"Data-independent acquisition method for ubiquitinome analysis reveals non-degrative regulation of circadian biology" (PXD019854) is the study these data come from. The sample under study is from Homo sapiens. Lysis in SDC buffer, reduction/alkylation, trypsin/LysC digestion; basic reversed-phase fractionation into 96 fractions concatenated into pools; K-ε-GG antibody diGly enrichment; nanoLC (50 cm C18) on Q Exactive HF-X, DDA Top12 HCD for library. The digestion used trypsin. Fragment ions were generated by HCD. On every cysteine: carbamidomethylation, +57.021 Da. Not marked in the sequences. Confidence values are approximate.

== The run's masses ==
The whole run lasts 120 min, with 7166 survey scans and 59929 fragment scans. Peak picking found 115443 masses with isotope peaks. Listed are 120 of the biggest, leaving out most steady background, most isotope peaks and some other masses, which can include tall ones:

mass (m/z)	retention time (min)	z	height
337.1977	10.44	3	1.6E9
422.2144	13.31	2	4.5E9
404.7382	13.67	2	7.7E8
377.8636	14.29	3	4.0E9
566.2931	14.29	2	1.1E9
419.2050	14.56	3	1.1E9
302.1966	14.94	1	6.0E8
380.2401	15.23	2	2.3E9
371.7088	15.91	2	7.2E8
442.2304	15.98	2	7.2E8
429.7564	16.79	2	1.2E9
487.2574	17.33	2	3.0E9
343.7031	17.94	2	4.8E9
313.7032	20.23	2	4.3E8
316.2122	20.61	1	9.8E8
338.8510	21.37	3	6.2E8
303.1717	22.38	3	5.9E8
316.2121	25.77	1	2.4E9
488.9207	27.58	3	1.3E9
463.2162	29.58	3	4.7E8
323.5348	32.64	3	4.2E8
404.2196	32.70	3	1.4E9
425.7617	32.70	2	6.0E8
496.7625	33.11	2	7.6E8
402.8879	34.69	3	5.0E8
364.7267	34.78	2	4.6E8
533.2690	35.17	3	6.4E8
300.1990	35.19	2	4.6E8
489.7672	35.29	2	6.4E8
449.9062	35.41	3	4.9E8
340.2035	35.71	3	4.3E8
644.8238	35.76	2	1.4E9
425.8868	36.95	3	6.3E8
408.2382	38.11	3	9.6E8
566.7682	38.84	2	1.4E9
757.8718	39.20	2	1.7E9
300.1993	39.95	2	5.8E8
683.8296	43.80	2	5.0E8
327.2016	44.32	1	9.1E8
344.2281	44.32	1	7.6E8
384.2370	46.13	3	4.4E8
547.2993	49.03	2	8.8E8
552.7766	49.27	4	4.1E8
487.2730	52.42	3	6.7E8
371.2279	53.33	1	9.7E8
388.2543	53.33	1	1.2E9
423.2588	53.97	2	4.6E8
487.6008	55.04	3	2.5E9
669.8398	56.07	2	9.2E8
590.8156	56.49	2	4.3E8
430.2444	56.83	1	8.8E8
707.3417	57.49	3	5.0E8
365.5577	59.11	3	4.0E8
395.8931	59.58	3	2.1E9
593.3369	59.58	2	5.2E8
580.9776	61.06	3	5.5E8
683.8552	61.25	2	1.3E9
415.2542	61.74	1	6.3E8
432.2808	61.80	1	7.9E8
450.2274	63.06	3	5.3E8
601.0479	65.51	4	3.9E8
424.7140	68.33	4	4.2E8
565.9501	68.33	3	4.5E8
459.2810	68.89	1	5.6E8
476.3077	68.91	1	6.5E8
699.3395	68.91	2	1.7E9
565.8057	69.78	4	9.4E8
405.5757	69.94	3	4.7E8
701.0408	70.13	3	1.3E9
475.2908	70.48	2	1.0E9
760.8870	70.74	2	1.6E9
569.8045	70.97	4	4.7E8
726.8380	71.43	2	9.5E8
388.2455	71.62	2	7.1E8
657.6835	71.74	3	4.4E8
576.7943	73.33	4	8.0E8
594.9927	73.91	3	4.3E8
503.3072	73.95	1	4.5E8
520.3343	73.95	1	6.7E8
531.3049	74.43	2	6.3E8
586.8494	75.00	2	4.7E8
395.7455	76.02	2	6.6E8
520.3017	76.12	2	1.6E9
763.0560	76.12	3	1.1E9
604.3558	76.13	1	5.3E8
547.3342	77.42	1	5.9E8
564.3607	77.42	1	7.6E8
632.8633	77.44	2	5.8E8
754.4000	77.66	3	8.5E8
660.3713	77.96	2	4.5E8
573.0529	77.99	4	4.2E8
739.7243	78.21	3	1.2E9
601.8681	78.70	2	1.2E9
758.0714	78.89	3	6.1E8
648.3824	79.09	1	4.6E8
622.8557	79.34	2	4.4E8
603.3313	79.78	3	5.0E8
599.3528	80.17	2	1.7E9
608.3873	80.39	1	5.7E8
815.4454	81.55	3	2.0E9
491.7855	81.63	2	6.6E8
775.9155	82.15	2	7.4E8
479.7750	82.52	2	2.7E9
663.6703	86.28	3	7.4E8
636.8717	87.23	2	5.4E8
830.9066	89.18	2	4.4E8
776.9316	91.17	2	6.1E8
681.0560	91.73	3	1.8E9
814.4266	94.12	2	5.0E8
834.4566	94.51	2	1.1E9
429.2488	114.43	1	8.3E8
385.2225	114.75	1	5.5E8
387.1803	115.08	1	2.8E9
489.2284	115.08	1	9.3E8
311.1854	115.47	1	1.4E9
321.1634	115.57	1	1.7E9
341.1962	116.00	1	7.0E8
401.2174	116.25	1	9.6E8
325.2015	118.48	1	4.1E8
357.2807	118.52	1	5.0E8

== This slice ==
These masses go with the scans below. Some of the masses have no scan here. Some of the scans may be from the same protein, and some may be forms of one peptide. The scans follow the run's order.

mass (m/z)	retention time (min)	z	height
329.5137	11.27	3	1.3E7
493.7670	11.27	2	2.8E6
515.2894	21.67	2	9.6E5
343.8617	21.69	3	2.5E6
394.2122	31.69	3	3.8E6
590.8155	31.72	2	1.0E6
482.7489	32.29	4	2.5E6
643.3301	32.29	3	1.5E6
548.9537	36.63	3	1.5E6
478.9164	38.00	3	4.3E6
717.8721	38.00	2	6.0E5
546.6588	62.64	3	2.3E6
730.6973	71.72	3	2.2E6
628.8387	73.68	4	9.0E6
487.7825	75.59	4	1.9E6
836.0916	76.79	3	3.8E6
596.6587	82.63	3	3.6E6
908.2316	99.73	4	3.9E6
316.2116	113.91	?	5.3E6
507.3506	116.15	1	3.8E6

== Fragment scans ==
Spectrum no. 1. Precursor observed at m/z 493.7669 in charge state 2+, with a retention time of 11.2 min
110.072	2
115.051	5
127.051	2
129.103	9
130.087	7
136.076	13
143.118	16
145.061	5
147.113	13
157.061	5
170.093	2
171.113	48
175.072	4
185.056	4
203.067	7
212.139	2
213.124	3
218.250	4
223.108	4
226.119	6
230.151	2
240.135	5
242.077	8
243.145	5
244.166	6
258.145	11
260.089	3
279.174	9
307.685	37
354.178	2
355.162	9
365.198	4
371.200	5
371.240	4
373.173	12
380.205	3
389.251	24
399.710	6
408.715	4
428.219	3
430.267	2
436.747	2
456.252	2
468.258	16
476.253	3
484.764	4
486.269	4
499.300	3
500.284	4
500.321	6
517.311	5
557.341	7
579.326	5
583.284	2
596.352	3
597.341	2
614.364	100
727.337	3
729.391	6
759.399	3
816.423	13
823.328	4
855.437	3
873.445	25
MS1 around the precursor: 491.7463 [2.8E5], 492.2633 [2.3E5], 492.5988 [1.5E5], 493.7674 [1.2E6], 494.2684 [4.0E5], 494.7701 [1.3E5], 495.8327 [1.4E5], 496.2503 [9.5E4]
Proposed peptide: LGSDPQK(+114.04)K
Estimated confidence: very strong, 99%
What each peak is: y4 at 614.364 | b2 at 171.113 | y4^2 at 307.685 | y7 at 873.445 | y2 at 389.251 | PQK(+114.04) internal at 468.258 | a2 at 143.118 | y1 at 147.113 | y6 at 816.423 | b4 at 373.173 | b3 at 258.145 | b4-18 at 355.162 | y1-18 at 129.103 | GSD-18 internal at 242.077 | SD internal at 203.067 | y1-17 at 130.087 | PQ internal at 226.119 | y6-18^2 at 399.710 | y5 at 729.391 | b3-18 at 240.135 | y3 at 517.311 | GS internal at 145.061 | SD-18 internal at 185.056 | y3-17 at 500.284 | SD-28 internal at 175.072 | precursor-18^2 at 484.764 | y2-18 at 371.240 | y6^2 at 408.715 | y5^2 at 365.198 | y4-18 at 596.352 | y3-18 at 499.300 | y7-18^2 at 428.219 | GSD internal at 260.089 | y7-18 at 855.437 | GS-18 internal at 127.051 | a3 at 230.151 | y4-17 at 597.341 | DPQK(+114.04) internal at 583.284

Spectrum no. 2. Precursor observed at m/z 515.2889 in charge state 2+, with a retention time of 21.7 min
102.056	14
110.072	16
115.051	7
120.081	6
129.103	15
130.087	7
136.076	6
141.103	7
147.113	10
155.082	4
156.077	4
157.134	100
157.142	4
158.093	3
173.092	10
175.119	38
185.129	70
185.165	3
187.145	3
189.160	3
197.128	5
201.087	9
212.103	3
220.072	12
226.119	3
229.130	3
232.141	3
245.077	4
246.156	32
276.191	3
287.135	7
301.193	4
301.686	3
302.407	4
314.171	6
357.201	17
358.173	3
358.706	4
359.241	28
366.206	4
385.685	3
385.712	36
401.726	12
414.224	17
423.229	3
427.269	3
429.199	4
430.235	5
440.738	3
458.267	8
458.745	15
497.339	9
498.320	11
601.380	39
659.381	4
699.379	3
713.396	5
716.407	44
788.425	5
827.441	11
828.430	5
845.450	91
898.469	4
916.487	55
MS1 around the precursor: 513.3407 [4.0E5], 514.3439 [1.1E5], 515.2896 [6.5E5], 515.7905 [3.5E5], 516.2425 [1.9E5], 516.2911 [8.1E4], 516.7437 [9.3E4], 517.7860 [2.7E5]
Proposed peptide: LAEDK(+114.04)LAR
Estimated confidence: very strong, 99%
What each peak is: a2 at 157.134 | y6 at 845.450 | b2 at 185.129 | y7 at 916.487 | y5 at 716.407 | y4 at 601.380 | y1 at 175.119 | y2 at 246.156 | y3 at 359.241 | y6-18^2 at 414.224 | y7^2 at 458.745 | imm E at 102.056 | y6-18 at 827.441 | AE-28 internal at 173.092 | AE internal at 201.087 | b3 at 314.171 | y6-17 at 828.430 | b4 at 429.199 | y7-18 at 898.469 | y5^2 at 358.706 | y4^2 at 301.193 | ED internal at 245.077 | y1-17 at 158.093 | y5-17 at 699.379 | y2-17 at 229.130 | DK(+114.04) internal at 358.173 | y6^2 at 423.229 | K(+114.04)LA internal at 427.269

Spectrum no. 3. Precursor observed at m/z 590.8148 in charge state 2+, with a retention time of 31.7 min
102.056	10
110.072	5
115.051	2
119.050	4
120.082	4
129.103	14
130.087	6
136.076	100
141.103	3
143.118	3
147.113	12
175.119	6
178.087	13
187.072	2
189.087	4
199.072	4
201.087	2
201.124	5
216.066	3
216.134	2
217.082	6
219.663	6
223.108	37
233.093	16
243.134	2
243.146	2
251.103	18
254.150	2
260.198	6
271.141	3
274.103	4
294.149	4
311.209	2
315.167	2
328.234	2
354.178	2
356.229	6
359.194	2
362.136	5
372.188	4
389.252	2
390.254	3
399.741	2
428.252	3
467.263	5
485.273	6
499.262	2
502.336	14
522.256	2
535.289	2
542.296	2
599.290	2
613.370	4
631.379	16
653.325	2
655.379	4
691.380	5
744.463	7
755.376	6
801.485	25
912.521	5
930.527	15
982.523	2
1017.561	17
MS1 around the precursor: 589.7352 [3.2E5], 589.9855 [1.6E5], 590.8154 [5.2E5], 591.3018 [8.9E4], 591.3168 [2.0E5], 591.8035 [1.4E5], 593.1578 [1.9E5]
Proposed peptide: YSEGLEK(+114.04)LK
Estimated confidence: very strong, 99%
What each peak is: imm Y at 136.076 | a2 at 223.108 | y6 at 801.485 | b2 at 251.103 | y8 at 1017.561 | b2-18 at 233.093 | y4 at 631.379 | y7 at 930.527 | y1-18 at 129.103 | y3 at 502.336 | y1 at 147.113 | imm E at 102.056 | y5 at 744.463 | SE internal at 217.082 | y1-17 at 130.087 | y2 at 260.198 | LEK(+114.04) internal at 485.273 | K(+114.04)L internal at 356.229 | y7-18 at 912.521 | b3-18 at 362.136 | LEK(+114.04)-18 internal at 467.263 | y4-18 at 613.370 | SEG internal at 274.103 | EK(+114.04) internal at 372.188 | SE-28 internal at 189.087 | SE-18 internal at 199.072 | EK(+114.04)-18 internal at 354.178 | LE internal at 243.134 | EG internal at 187.072 | GLEK(+114.04) internal at 542.296 | K(+114.04)L-28 internal at 328.234

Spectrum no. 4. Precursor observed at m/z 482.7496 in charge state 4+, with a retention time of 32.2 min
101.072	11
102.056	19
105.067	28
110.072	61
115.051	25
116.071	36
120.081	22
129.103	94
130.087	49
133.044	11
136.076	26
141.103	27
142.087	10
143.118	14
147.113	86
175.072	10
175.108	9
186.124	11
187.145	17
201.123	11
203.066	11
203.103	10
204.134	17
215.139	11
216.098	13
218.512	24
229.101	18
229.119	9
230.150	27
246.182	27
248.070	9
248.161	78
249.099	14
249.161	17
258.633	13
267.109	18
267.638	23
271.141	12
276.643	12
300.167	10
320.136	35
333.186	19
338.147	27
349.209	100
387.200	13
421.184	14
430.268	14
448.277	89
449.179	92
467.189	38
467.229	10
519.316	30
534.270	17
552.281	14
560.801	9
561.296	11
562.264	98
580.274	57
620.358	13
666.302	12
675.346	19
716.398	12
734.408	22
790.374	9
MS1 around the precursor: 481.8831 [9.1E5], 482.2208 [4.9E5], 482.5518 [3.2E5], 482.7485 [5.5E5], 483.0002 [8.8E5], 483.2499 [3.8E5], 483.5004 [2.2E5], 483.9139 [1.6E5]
Proposed peptide: EAHELLDSGK(+114.04)NTAVTTK
Estimated confidence: very strong, 98%
What each peak is: y3 at 349.209 | b5-18 at 562.264 | y1-18 at 129.103 | b4-18 at 449.179 | y4 at 448.277 | y1 at 147.113 | y2 at 248.161 | imm H at 110.072 | b5 at 580.274 | y1-17 at 130.087 | b4 at 467.189 | y2-17^2 at 116.071 | b3-18 at 320.136 | y5 at 519.316 | b3 at 338.147 | y2-18 at 230.150 | y7 at 734.408 | b6-18 at 675.346 | a1 at 102.056 | HE internal at 267.109 | y4-18 at 430.268 | HE-18 internal at 249.099 | a5 at 552.281 | y6 at 620.358 | SGK(+114.04) internal at 387.200 | NT internal at 216.098 | y7-18 at 716.398 | VT internal at 201.123 | DS internal at 203.066 | GK(+114.04) internal at 300.167 | TT internal at 203.103 | DS-28 internal at 175.072 | LD internal at 229.119 | y10^2 at 560.801 | y3^2 at 175.108

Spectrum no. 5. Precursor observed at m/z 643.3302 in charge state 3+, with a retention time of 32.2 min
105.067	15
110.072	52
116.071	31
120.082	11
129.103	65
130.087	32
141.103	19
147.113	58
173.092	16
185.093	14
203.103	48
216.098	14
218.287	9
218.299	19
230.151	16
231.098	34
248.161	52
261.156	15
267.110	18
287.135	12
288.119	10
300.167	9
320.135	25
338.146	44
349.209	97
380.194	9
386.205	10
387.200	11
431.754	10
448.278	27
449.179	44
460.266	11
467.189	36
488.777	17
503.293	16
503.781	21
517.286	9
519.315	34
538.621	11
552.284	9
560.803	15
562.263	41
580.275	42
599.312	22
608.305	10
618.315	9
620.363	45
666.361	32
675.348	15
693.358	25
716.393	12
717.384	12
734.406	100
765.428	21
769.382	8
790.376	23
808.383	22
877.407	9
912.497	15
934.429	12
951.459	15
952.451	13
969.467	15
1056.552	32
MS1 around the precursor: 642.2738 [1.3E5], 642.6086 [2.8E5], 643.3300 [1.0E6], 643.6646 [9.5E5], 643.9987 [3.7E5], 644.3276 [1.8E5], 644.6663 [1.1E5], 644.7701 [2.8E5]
Same neutral mass as scan 4, at another charge and at about the same time. Shared peaks include that scan's y1, y2, y3, y4, y5, y6, y7 and y10^2.
Proposed peptide: EAHELLDSGK(+114.04)NTAVTTK
Estimated confidence: very strong, 99%
What each peak is: y7 at 734.406 | y3 at 349.209 | y1-18 at 129.103 | y1 at 147.113 | y2 at 248.161 | imm H at 110.072 | TT internal at 203.103 | y6 at 620.363 | b3 at 338.146 | b4-18 at 449.179 | b5 at 580.275 | b5-18 at 562.263 | b4 at 467.189 | y5 at 519.315 | y1-17 at 130.087 | y2-17^2 at 116.071 | y4 at 448.278 | b3-18 at 320.135 | b6 at 693.358 | b7 at 808.383 | HE internal at 267.110 | y8^2 at 488.777 | a2 at 173.092 | y2-18 at 230.151 | b6-18 at 675.348 | y10^2 at 560.803 | NT internal at 216.098 | TT-18 internal at 185.093 | NTA internal at 287.135 | y7-18 at 716.393 | b9-18 at 934.429 | y7-17 at 717.384 | SGK(+114.04) internal at 387.200 | NTAV internal at 386.205 | GK(+114.04) internal at 300.167 | HEL internal at 380.194 | y9^2 at 517.286 | b8-18 at 877.407 | y10-17^2 at 552.284 | y11^2 at 618.315

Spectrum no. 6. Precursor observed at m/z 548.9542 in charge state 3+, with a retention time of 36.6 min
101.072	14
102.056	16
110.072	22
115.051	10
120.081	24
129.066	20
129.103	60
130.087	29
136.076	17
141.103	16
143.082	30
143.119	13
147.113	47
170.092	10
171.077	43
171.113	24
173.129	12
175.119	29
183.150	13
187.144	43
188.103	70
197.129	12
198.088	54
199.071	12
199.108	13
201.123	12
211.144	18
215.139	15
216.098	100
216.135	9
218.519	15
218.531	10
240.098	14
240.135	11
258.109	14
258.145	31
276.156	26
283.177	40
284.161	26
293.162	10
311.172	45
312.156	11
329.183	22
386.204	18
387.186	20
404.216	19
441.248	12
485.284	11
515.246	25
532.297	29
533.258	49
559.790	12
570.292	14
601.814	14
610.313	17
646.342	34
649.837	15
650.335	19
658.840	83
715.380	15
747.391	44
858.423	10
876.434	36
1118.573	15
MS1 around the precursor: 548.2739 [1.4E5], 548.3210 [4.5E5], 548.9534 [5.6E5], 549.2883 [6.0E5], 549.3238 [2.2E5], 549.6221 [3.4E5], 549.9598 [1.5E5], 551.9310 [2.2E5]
Proposed peptide: NTLPTK(+114.04)ETIEQEK
Estimated confidence: very strong, 99%
What each peak is: b2 at 216.098 | y10^2 at 658.840 | a2 at 188.103 | y1-18 at 129.103 | b2-18 at 198.088 | y4 at 533.258 | y1 at 147.113 | b3-18 at 311.172 | y6 at 747.391 | TL-28 internal at 187.144 | y7 at 876.434 | y5 at 646.342 | y2-18 at 258.145 | y1-17 at 130.087 | y2 at 276.156 | y4-18 at 515.246 | PT-28 internal at 171.113 | b3 at 329.183 | y3-17 at 387.186 | y10-18^2 M+1 at 650.335 | y3 at 404.216 | y3-18 at 386.204 | LP internal at 211.144 | y9^2 at 610.313 | imm E at 102.056 | TL internal at 215.139 | y11^2 at 715.380 | y8 at 1118.573 | y10-18^2 at 649.837 | imm Q at 101.072 | EQ-18 internal at 240.098 | EQ internal at 258.109 | PTK(+114.04)E internal at 570.292 | LP-28 internal at 183.150 | PT internal at 199.108 | PTK(+114.04) internal at 441.248 | TL-18 internal at 197.129 | b2-17 at 199.071 | y8^2 at 559.790 | b3-17 at 312.156 | y7-18 at 858.423

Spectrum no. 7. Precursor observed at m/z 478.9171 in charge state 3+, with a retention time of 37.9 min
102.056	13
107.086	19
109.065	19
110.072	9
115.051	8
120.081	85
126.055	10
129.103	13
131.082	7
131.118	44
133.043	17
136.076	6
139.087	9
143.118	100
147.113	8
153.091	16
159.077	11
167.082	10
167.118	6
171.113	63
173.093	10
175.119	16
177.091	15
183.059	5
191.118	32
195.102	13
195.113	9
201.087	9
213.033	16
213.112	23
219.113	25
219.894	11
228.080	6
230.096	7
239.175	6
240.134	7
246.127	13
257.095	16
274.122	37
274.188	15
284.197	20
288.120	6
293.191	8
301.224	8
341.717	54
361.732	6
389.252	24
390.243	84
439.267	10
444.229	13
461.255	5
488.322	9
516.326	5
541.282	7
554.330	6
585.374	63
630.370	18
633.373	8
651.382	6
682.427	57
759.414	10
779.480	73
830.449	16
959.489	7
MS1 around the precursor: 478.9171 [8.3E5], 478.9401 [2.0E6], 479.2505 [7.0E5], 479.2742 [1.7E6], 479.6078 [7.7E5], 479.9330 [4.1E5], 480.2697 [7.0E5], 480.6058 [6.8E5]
Proposed peptide: FAVSAEAENK(+114.04)VR
Estimated confidence: very strong, 99%
What each peak is: imm F at 120.081 | a2 at 191.118 | b2 at 219.113 | y4 at 630.370 | y1 at 175.119 | y6 at 830.449 | y2 at 274.188 | imm E at 102.056 | y5 at 759.414 | y7 at 959.489 | y3 at 516.326

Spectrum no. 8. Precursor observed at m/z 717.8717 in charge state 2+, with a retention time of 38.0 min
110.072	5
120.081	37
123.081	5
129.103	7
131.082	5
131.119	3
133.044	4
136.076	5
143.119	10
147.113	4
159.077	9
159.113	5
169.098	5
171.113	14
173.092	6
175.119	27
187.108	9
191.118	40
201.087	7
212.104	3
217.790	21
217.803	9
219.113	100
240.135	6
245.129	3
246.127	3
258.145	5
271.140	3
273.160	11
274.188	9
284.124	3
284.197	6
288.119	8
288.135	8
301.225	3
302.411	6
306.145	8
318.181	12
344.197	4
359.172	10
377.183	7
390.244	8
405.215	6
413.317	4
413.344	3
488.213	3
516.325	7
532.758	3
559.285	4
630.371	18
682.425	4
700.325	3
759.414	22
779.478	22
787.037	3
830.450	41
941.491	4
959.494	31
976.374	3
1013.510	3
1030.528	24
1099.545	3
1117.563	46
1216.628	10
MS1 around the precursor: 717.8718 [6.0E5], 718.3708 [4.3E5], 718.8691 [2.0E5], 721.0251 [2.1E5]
Same neutral mass as scan 7, in a different charge state and at about the same time. Recurring here: scan 7's b2, y1, y2, y3, y4, y5, y6 and y7.
Proposed peptide: FAVSAEAENK(+114.04)VR
Estimated confidence: very strong, 99%
What each peak is: b2 at 219.113 | y9 at 1117.563 | y6 at 830.450 | a2 at 191.118 | imm F at 120.081 | y7 at 959.494 | y1 at 175.119 | y8 at 1030.528 | y5 at 759.414 | y4 at 630.371 | AV internal at 171.113 | b3 at 318.181 | y10 at 1216.628 | AV-28 internal at 143.119 | SA internal at 159.077 | VS internal at 187.108 | y2 at 274.188 | SAE internal at 288.119 | AE internal at 201.087 | y3 at 516.325 | b4 at 405.215 | AVS-18 internal at 240.135 | AE-28 internal at 173.092 | SA-28 internal at 131.082 | VS-18 internal at 169.098 | AVS internal at 258.145 | VS-28 internal at 159.113 | y9^2 at 559.285 | y9-18 at 1099.545 | y8-17 at 1013.510

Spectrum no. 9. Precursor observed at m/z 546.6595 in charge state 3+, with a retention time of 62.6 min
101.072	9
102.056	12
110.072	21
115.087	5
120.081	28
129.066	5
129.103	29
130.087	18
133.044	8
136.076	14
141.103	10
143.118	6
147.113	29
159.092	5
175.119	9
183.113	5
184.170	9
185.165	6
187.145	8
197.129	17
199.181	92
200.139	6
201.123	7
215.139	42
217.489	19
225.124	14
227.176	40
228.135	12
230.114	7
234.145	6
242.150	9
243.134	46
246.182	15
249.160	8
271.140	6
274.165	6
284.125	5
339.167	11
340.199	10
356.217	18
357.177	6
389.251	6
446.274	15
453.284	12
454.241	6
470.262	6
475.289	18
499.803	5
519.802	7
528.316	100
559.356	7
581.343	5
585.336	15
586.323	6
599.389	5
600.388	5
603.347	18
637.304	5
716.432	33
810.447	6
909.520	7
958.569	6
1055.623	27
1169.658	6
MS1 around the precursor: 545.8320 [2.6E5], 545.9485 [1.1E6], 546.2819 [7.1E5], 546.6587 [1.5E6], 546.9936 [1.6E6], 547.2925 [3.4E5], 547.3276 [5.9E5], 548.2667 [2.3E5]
Proposed peptide: ILEINPK(+114.04)LQTQVK
Estimated confidence: very strong, 99%
What each peak is: y8^2 at 528.316 | a2 at 199.181 | LE internal at 243.134 | LE-28 internal at 215.139 | b2 at 227.176 | y6 at 716.432 | y1-18 at 129.103 | y1 at 147.113 | y8 at 1055.623 | y4 at 475.289 | y5 at 603.347 | y1-17 at 130.087 | b3 at 356.217 | y9^2 at 585.336 | y2 at 246.182 | LE-18 internal at 225.124 | IN internal at 228.135 | PK(+114.04)L internal at 453.284 | imm E at 102.056 | EIN-18 internal at 339.167 | PK(+114.04) internal at 340.199 | LQ internal at 242.150 | imm Q at 101.072 | QT internal at 230.114 | y8-17^2 at 519.802 | y9 at 1169.658 | LEIN internal at 470.262 | EIN internal at 357.177 | y5-17 at 586.323 | IN-28 internal at 200.139 | NPK(+114.04) internal at 454.241 | PK(+114.04)LQTQ internal at 810.447 | y7 at 958.569 | PK(+114.04)LQ internal at 581.343

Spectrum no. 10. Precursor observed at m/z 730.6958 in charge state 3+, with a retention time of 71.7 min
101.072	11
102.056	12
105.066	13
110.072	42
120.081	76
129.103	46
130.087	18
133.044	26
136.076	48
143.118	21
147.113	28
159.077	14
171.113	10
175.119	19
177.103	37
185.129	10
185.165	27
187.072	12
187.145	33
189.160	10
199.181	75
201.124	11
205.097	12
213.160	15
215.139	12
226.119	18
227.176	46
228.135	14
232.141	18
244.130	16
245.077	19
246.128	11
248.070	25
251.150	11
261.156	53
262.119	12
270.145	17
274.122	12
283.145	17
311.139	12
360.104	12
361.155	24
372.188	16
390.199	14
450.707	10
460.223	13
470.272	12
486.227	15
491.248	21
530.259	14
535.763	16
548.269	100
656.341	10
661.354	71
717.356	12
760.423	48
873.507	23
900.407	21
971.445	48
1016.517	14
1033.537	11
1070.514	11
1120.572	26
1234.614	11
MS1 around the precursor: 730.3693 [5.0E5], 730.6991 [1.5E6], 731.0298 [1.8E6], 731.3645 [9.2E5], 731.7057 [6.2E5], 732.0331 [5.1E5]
Proposed peptide: K(+114.04)NLADEDAVSCLVLGTENK
Estimated confidence: very strong, 99%
What each peak is: y5 at 548.269 | y6 at 661.354 | y2 at 261.156 | y7 at 760.423 | b8 at 971.445 | y1-18 at 129.103 | y1 at 147.113 | LV-28 internal at 185.165 | y10 at 1120.572 | imm C(cam) at 133.044 | SC internal at 248.070 | SCL internal at 361.155 | y8 at 873.507 | y4 at 491.248 | AV-28 internal at 143.118 | b7 at 900.407 | DE internal at 245.077 | y1-17 at 130.087 | y3-18 at 372.188 | b9^2 at 535.763 | y2-17 at 244.130 | LV internal at 213.160 | b8^2 at 486.227 | GT internal at 159.077 | NL internal at 228.135 | y9-17 at 1016.517 | y3 at 390.199 | y5-18 at 530.259 | VSCL internal at 460.223 | AD internal at 187.072 | imm E at 102.056 | DED internal at 360.104 | b3 at 470.272 | CL internal at 274.122 | y4^2 at 246.128 | y9 at 1033.537 | b9 at 1070.514 | b7^2 at 450.707 | AV internal at 171.113 | b5 at 656.341 | LA internal at 185.129

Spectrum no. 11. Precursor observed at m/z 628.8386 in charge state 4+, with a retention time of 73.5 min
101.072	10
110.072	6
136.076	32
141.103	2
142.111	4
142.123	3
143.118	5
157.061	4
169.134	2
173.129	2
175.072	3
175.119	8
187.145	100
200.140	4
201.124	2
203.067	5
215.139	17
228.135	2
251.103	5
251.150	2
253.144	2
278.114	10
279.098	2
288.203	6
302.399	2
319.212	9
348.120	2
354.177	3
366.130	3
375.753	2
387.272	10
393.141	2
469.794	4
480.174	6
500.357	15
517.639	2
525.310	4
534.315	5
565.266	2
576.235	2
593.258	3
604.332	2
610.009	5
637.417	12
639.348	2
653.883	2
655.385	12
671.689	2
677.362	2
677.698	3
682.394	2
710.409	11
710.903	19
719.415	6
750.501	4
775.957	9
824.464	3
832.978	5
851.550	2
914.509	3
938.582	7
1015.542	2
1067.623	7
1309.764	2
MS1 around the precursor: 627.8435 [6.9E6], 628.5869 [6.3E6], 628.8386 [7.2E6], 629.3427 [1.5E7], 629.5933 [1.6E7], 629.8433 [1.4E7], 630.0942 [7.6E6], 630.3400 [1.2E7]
Proposed peptide: unassigned

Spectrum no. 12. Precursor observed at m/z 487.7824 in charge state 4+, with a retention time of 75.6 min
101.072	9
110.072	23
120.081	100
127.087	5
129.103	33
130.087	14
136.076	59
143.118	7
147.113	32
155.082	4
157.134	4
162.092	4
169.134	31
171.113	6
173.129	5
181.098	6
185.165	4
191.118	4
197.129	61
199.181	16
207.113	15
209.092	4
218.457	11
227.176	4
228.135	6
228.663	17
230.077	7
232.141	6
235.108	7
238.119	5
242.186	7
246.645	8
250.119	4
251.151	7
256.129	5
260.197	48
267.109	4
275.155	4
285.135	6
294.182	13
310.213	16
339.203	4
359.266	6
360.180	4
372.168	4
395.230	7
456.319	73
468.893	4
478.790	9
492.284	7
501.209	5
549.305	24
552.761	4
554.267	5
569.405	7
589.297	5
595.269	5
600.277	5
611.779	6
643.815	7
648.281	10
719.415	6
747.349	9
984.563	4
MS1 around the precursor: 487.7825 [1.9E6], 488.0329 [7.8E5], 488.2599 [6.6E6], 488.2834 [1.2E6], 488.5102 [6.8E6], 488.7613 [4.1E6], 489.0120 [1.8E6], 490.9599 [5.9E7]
Proposed peptide: EPLK(+114.04)LHAVVQGLGPTFK
Estimated confidence: strong, 90%
What each peak is: imm F at 120.081 | y1-18 at 129.103 | y1 at 147.113 | y5 at 549.305 | imm H at 110.072 | y1-17 at 130.087 | y2 at 294.182 | imm Q at 101.072 | y4^2 at 246.645 | y4 at 492.284 | y3 at 395.230 | GLG internal at 228.135 | y7 at 719.415 | GPT-18 internal at 238.119 | GPT internal at 256.129 | b2-18 at 209.092 | y5^2 at 275.155 | b5-18^2 at 339.203 | b8-18 at 984.563

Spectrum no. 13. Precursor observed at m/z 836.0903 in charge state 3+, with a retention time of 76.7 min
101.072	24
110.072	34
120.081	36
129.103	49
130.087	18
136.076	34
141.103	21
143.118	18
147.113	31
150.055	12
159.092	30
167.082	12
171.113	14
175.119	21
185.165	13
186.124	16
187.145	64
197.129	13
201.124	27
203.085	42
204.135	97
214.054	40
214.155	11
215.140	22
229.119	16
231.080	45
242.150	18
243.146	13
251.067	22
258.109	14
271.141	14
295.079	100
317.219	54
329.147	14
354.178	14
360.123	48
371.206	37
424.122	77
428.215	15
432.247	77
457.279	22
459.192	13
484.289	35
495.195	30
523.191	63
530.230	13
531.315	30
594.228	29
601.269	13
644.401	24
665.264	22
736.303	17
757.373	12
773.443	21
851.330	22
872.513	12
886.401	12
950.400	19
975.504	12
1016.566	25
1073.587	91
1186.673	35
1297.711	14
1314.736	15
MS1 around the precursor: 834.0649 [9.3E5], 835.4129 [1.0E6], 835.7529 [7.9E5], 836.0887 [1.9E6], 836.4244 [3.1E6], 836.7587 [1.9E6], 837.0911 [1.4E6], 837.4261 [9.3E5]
Proposed peptide: M(+15.99)M(+15.99)EVAAADVK(+114.04)QLGGSVELVDIGK
Estimated confidence: very strong, 99%
What each peak is: b2 at 295.079 | y2 at 204.135 | y11 at 1073.587 | b3 at 424.122 | y4 at 432.247 | b4 at 523.191 | y3 at 317.219 | y1-18 at 129.103 | b3-64 at 360.123 | b2-64 at 231.080 | K(+114.04)Q internal at 371.206 | K(+114.04)QL internal at 484.289 | y12 at 1186.673 | y1 at 147.113 | y5 at 531.315 | a4 at 495.195 | b5 at 594.228 | EV-28 internal at 201.124 | y10 at 1016.566 | y6 at 644.401 | imm Q at 101.072 | b8 at 851.330 | b6 at 665.264 | y7 at 773.443 | b9 at 950.400 | y1-17 at 130.087 | VA-28 internal at 143.118 | QL internal at 242.150 | b7 at 736.303 | EV internal at 229.119 | y2-18 at 186.124 | y13 at 1314.736 | AAD internal at 258.109 | y13-17 at 1297.711 | VA internal at 171.113 | AAAD internal at 329.147 | b5-64 at 530.230 | b6-64 at 601.269 | b4-64 at 459.192 | y8 at 872.513 | b9-64 at 886.401 | QL-28 internal at 214.155

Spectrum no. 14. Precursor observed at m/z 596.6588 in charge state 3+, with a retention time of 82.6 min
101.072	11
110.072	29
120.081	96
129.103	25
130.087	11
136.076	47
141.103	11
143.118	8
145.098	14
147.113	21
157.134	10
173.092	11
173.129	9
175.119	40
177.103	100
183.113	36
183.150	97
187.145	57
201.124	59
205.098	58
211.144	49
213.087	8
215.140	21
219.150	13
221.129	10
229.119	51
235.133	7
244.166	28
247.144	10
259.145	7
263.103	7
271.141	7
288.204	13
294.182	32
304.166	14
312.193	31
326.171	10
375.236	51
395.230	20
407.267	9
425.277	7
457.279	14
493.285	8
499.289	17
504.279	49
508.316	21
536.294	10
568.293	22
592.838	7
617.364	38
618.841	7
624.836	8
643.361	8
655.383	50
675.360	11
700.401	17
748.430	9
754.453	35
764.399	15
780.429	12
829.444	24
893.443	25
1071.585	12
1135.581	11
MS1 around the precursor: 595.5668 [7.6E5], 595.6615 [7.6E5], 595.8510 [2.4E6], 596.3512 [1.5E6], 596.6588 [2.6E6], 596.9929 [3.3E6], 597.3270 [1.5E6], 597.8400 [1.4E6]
Proposed peptide: IDPLTLK(+114.04)EM(+15.99)LESIR
Estimated confidence: very strong, 99%
What each peak is: a2 at 201.124 | b2 at 229.119 | y3 at 375.236 | y4 at 504.279 | y1 at 175.119 | y5 at 617.364 | PLT-18 internal at 294.182 | PLT internal at 312.193 | y7 at 893.443 | y7-64 at 829.444 | y8^2 at 568.293 | y6-64 at 700.401 | y6 at 764.399 | TLK(+114.04) internal at 457.279 | y2 at 288.204 | y12^2 at 780.429 | y8-64 at 1071.585 | y10^2 at 675.360 | y8 at 1135.581 | b3 at 326.171 | y8-64^2 at 536.294 | y12-64^2 at 748.430 | y9^2 at 624.836 | y10-64^2 at 643.361 | PLTL internal at 425.277 | y9-64^2 at 592.838

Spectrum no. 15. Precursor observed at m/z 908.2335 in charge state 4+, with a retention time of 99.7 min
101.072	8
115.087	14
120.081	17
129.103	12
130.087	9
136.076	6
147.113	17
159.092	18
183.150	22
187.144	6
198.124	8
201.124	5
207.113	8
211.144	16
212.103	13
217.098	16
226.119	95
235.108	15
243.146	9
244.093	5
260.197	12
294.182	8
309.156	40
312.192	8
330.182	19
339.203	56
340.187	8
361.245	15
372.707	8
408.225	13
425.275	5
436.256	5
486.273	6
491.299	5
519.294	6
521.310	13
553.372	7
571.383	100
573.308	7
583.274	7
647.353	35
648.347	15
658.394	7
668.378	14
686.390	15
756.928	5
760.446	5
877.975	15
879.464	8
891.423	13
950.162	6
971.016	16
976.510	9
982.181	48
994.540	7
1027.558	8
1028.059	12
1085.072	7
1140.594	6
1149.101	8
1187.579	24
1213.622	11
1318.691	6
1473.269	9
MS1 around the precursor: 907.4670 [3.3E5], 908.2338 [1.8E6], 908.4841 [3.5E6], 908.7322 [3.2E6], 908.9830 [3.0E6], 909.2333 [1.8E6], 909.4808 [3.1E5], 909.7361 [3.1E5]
Proposed peptide: FSLPQLPPNPLEQDLWNQAK(+114.04)EDRIDPLTLK
Estimated confidence: very strong, 99%
What each peak is: y5 at 571.383 | PQ internal at 226.119 | LPQ internal at 339.203 | b24^3 at 982.181 | PPN internal at 309.156 | PQLPPN internal at 647.353 | LP-28 internal at 183.150 | b3-18 at 330.182 | imm W at 159.092 | imm F at 120.081 | y1 at 147.113 | b2-18 at 217.098 | LP internal at 211.144 | y15^2 at 971.016 | y3 at 361.245 | b6 at 686.390 | b2 at 235.108 | y14^2 at 877.975 | b6-18 at 668.378 | PN internal at 212.103 | y16^2 M+1 at 1028.059 | y2 at 260.197 | y1-18 at 129.103 | y19^2 at 1213.622 | y1-17 at 130.087 | PQ-28 internal at 198.124 | a2 at 207.113 | PLE internal at 340.187 | y18^2 at 1149.101 | y16^2 at 1027.558 | imm Q at 101.072 | PLT-18 internal at 294.182 | PLT internal at 312.192 | y21^3 at 879.464 | y17^2 at 1085.072 | a6 at 658.394 | y5-18 at 553.372 | b9 at 994.540 | PLEQD internal at 583.274 | b5 at 573.308 | y18-17^2 at 1140.594 | y21^2 at 1318.691 | PPNPL internal at 519.294 | SL internal at 201.124 | y12^2 at 756.928 | PLTL internal at 425.275 | QD internal at 244.093 | PQLP internal at 436.256

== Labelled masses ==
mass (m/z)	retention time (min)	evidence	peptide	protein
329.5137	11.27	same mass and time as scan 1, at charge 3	LGSDPQK(+114.04)K	CNDP2
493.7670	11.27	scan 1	LGSDPQK(+114.04)K	CNDP2
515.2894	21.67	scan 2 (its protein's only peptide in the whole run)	LAEDK(+114.04)LAR	NEK2 (rests on one peptide)
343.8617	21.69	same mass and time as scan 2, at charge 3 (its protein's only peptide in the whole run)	LAEDK(+114.04)LAR	NEK2 (rests on one peptide)
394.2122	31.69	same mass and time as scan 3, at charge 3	YSEGLEK(+114.04)LK	TTC12
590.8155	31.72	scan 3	YSEGLEK(+114.04)LK	TTC12
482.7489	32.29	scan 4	EAHELLDSGK(+114.04)NTAVTTK	TTC12
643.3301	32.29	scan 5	EAHELLDSGK(+114.04)NTAVTTK	TTC12
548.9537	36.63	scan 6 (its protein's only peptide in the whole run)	NTLPTK(+114.04)ETIEQEK	TMSB10 (rests on one peptide)
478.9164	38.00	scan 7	FAVSAEAENK(+114.04)VR	KHNYN
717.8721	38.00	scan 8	FAVSAEAENK(+114.04)VR	KHNYN
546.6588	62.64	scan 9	ILEINPK(+114.04)LQTQVK	TTC12
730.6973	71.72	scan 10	K(+114.04)NLADEDAVSCLVLGTENK	BBS1
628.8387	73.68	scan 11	unknown	-
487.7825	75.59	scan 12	EPLK(+114.04)LHAVVQGLGPTFK	BBS1
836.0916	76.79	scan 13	M(+15.99)M(+15.99)EVAAADVK(+114.04)QLGGSVELVDIGK	CNDP2
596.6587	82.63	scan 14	IDPLTLK(+114.04)EM(+15.99)LESIR	BBS1
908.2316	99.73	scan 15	FSLPQLPPNPLEQDLWNQAK(+114.04)EDRIDPLTLK	BBS1
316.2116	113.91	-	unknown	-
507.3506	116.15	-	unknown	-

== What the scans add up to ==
- Scans 1 and 13: 2 peptides of Cytosolic non-specific dipeptidase (CNDP2, Q96KP4). These scans cover residues 44-66 and 85-92 of its 475 residues.
- Scans 3, 4, 5 and 9: 3 peptides of Tetratricopeptide repeat protein 12 (TTC12, Q9H892). These scans cover residues 129-137, 200-212 and 230-246 of its 705 residues.
- Scans 10, 12, 14 and 15: 4 peptides of BBSome complex member BBS1 (BBS1, Q8NFJ9). These scans cover residues 124-160, 208-226 and 484-500 of its 593 residues.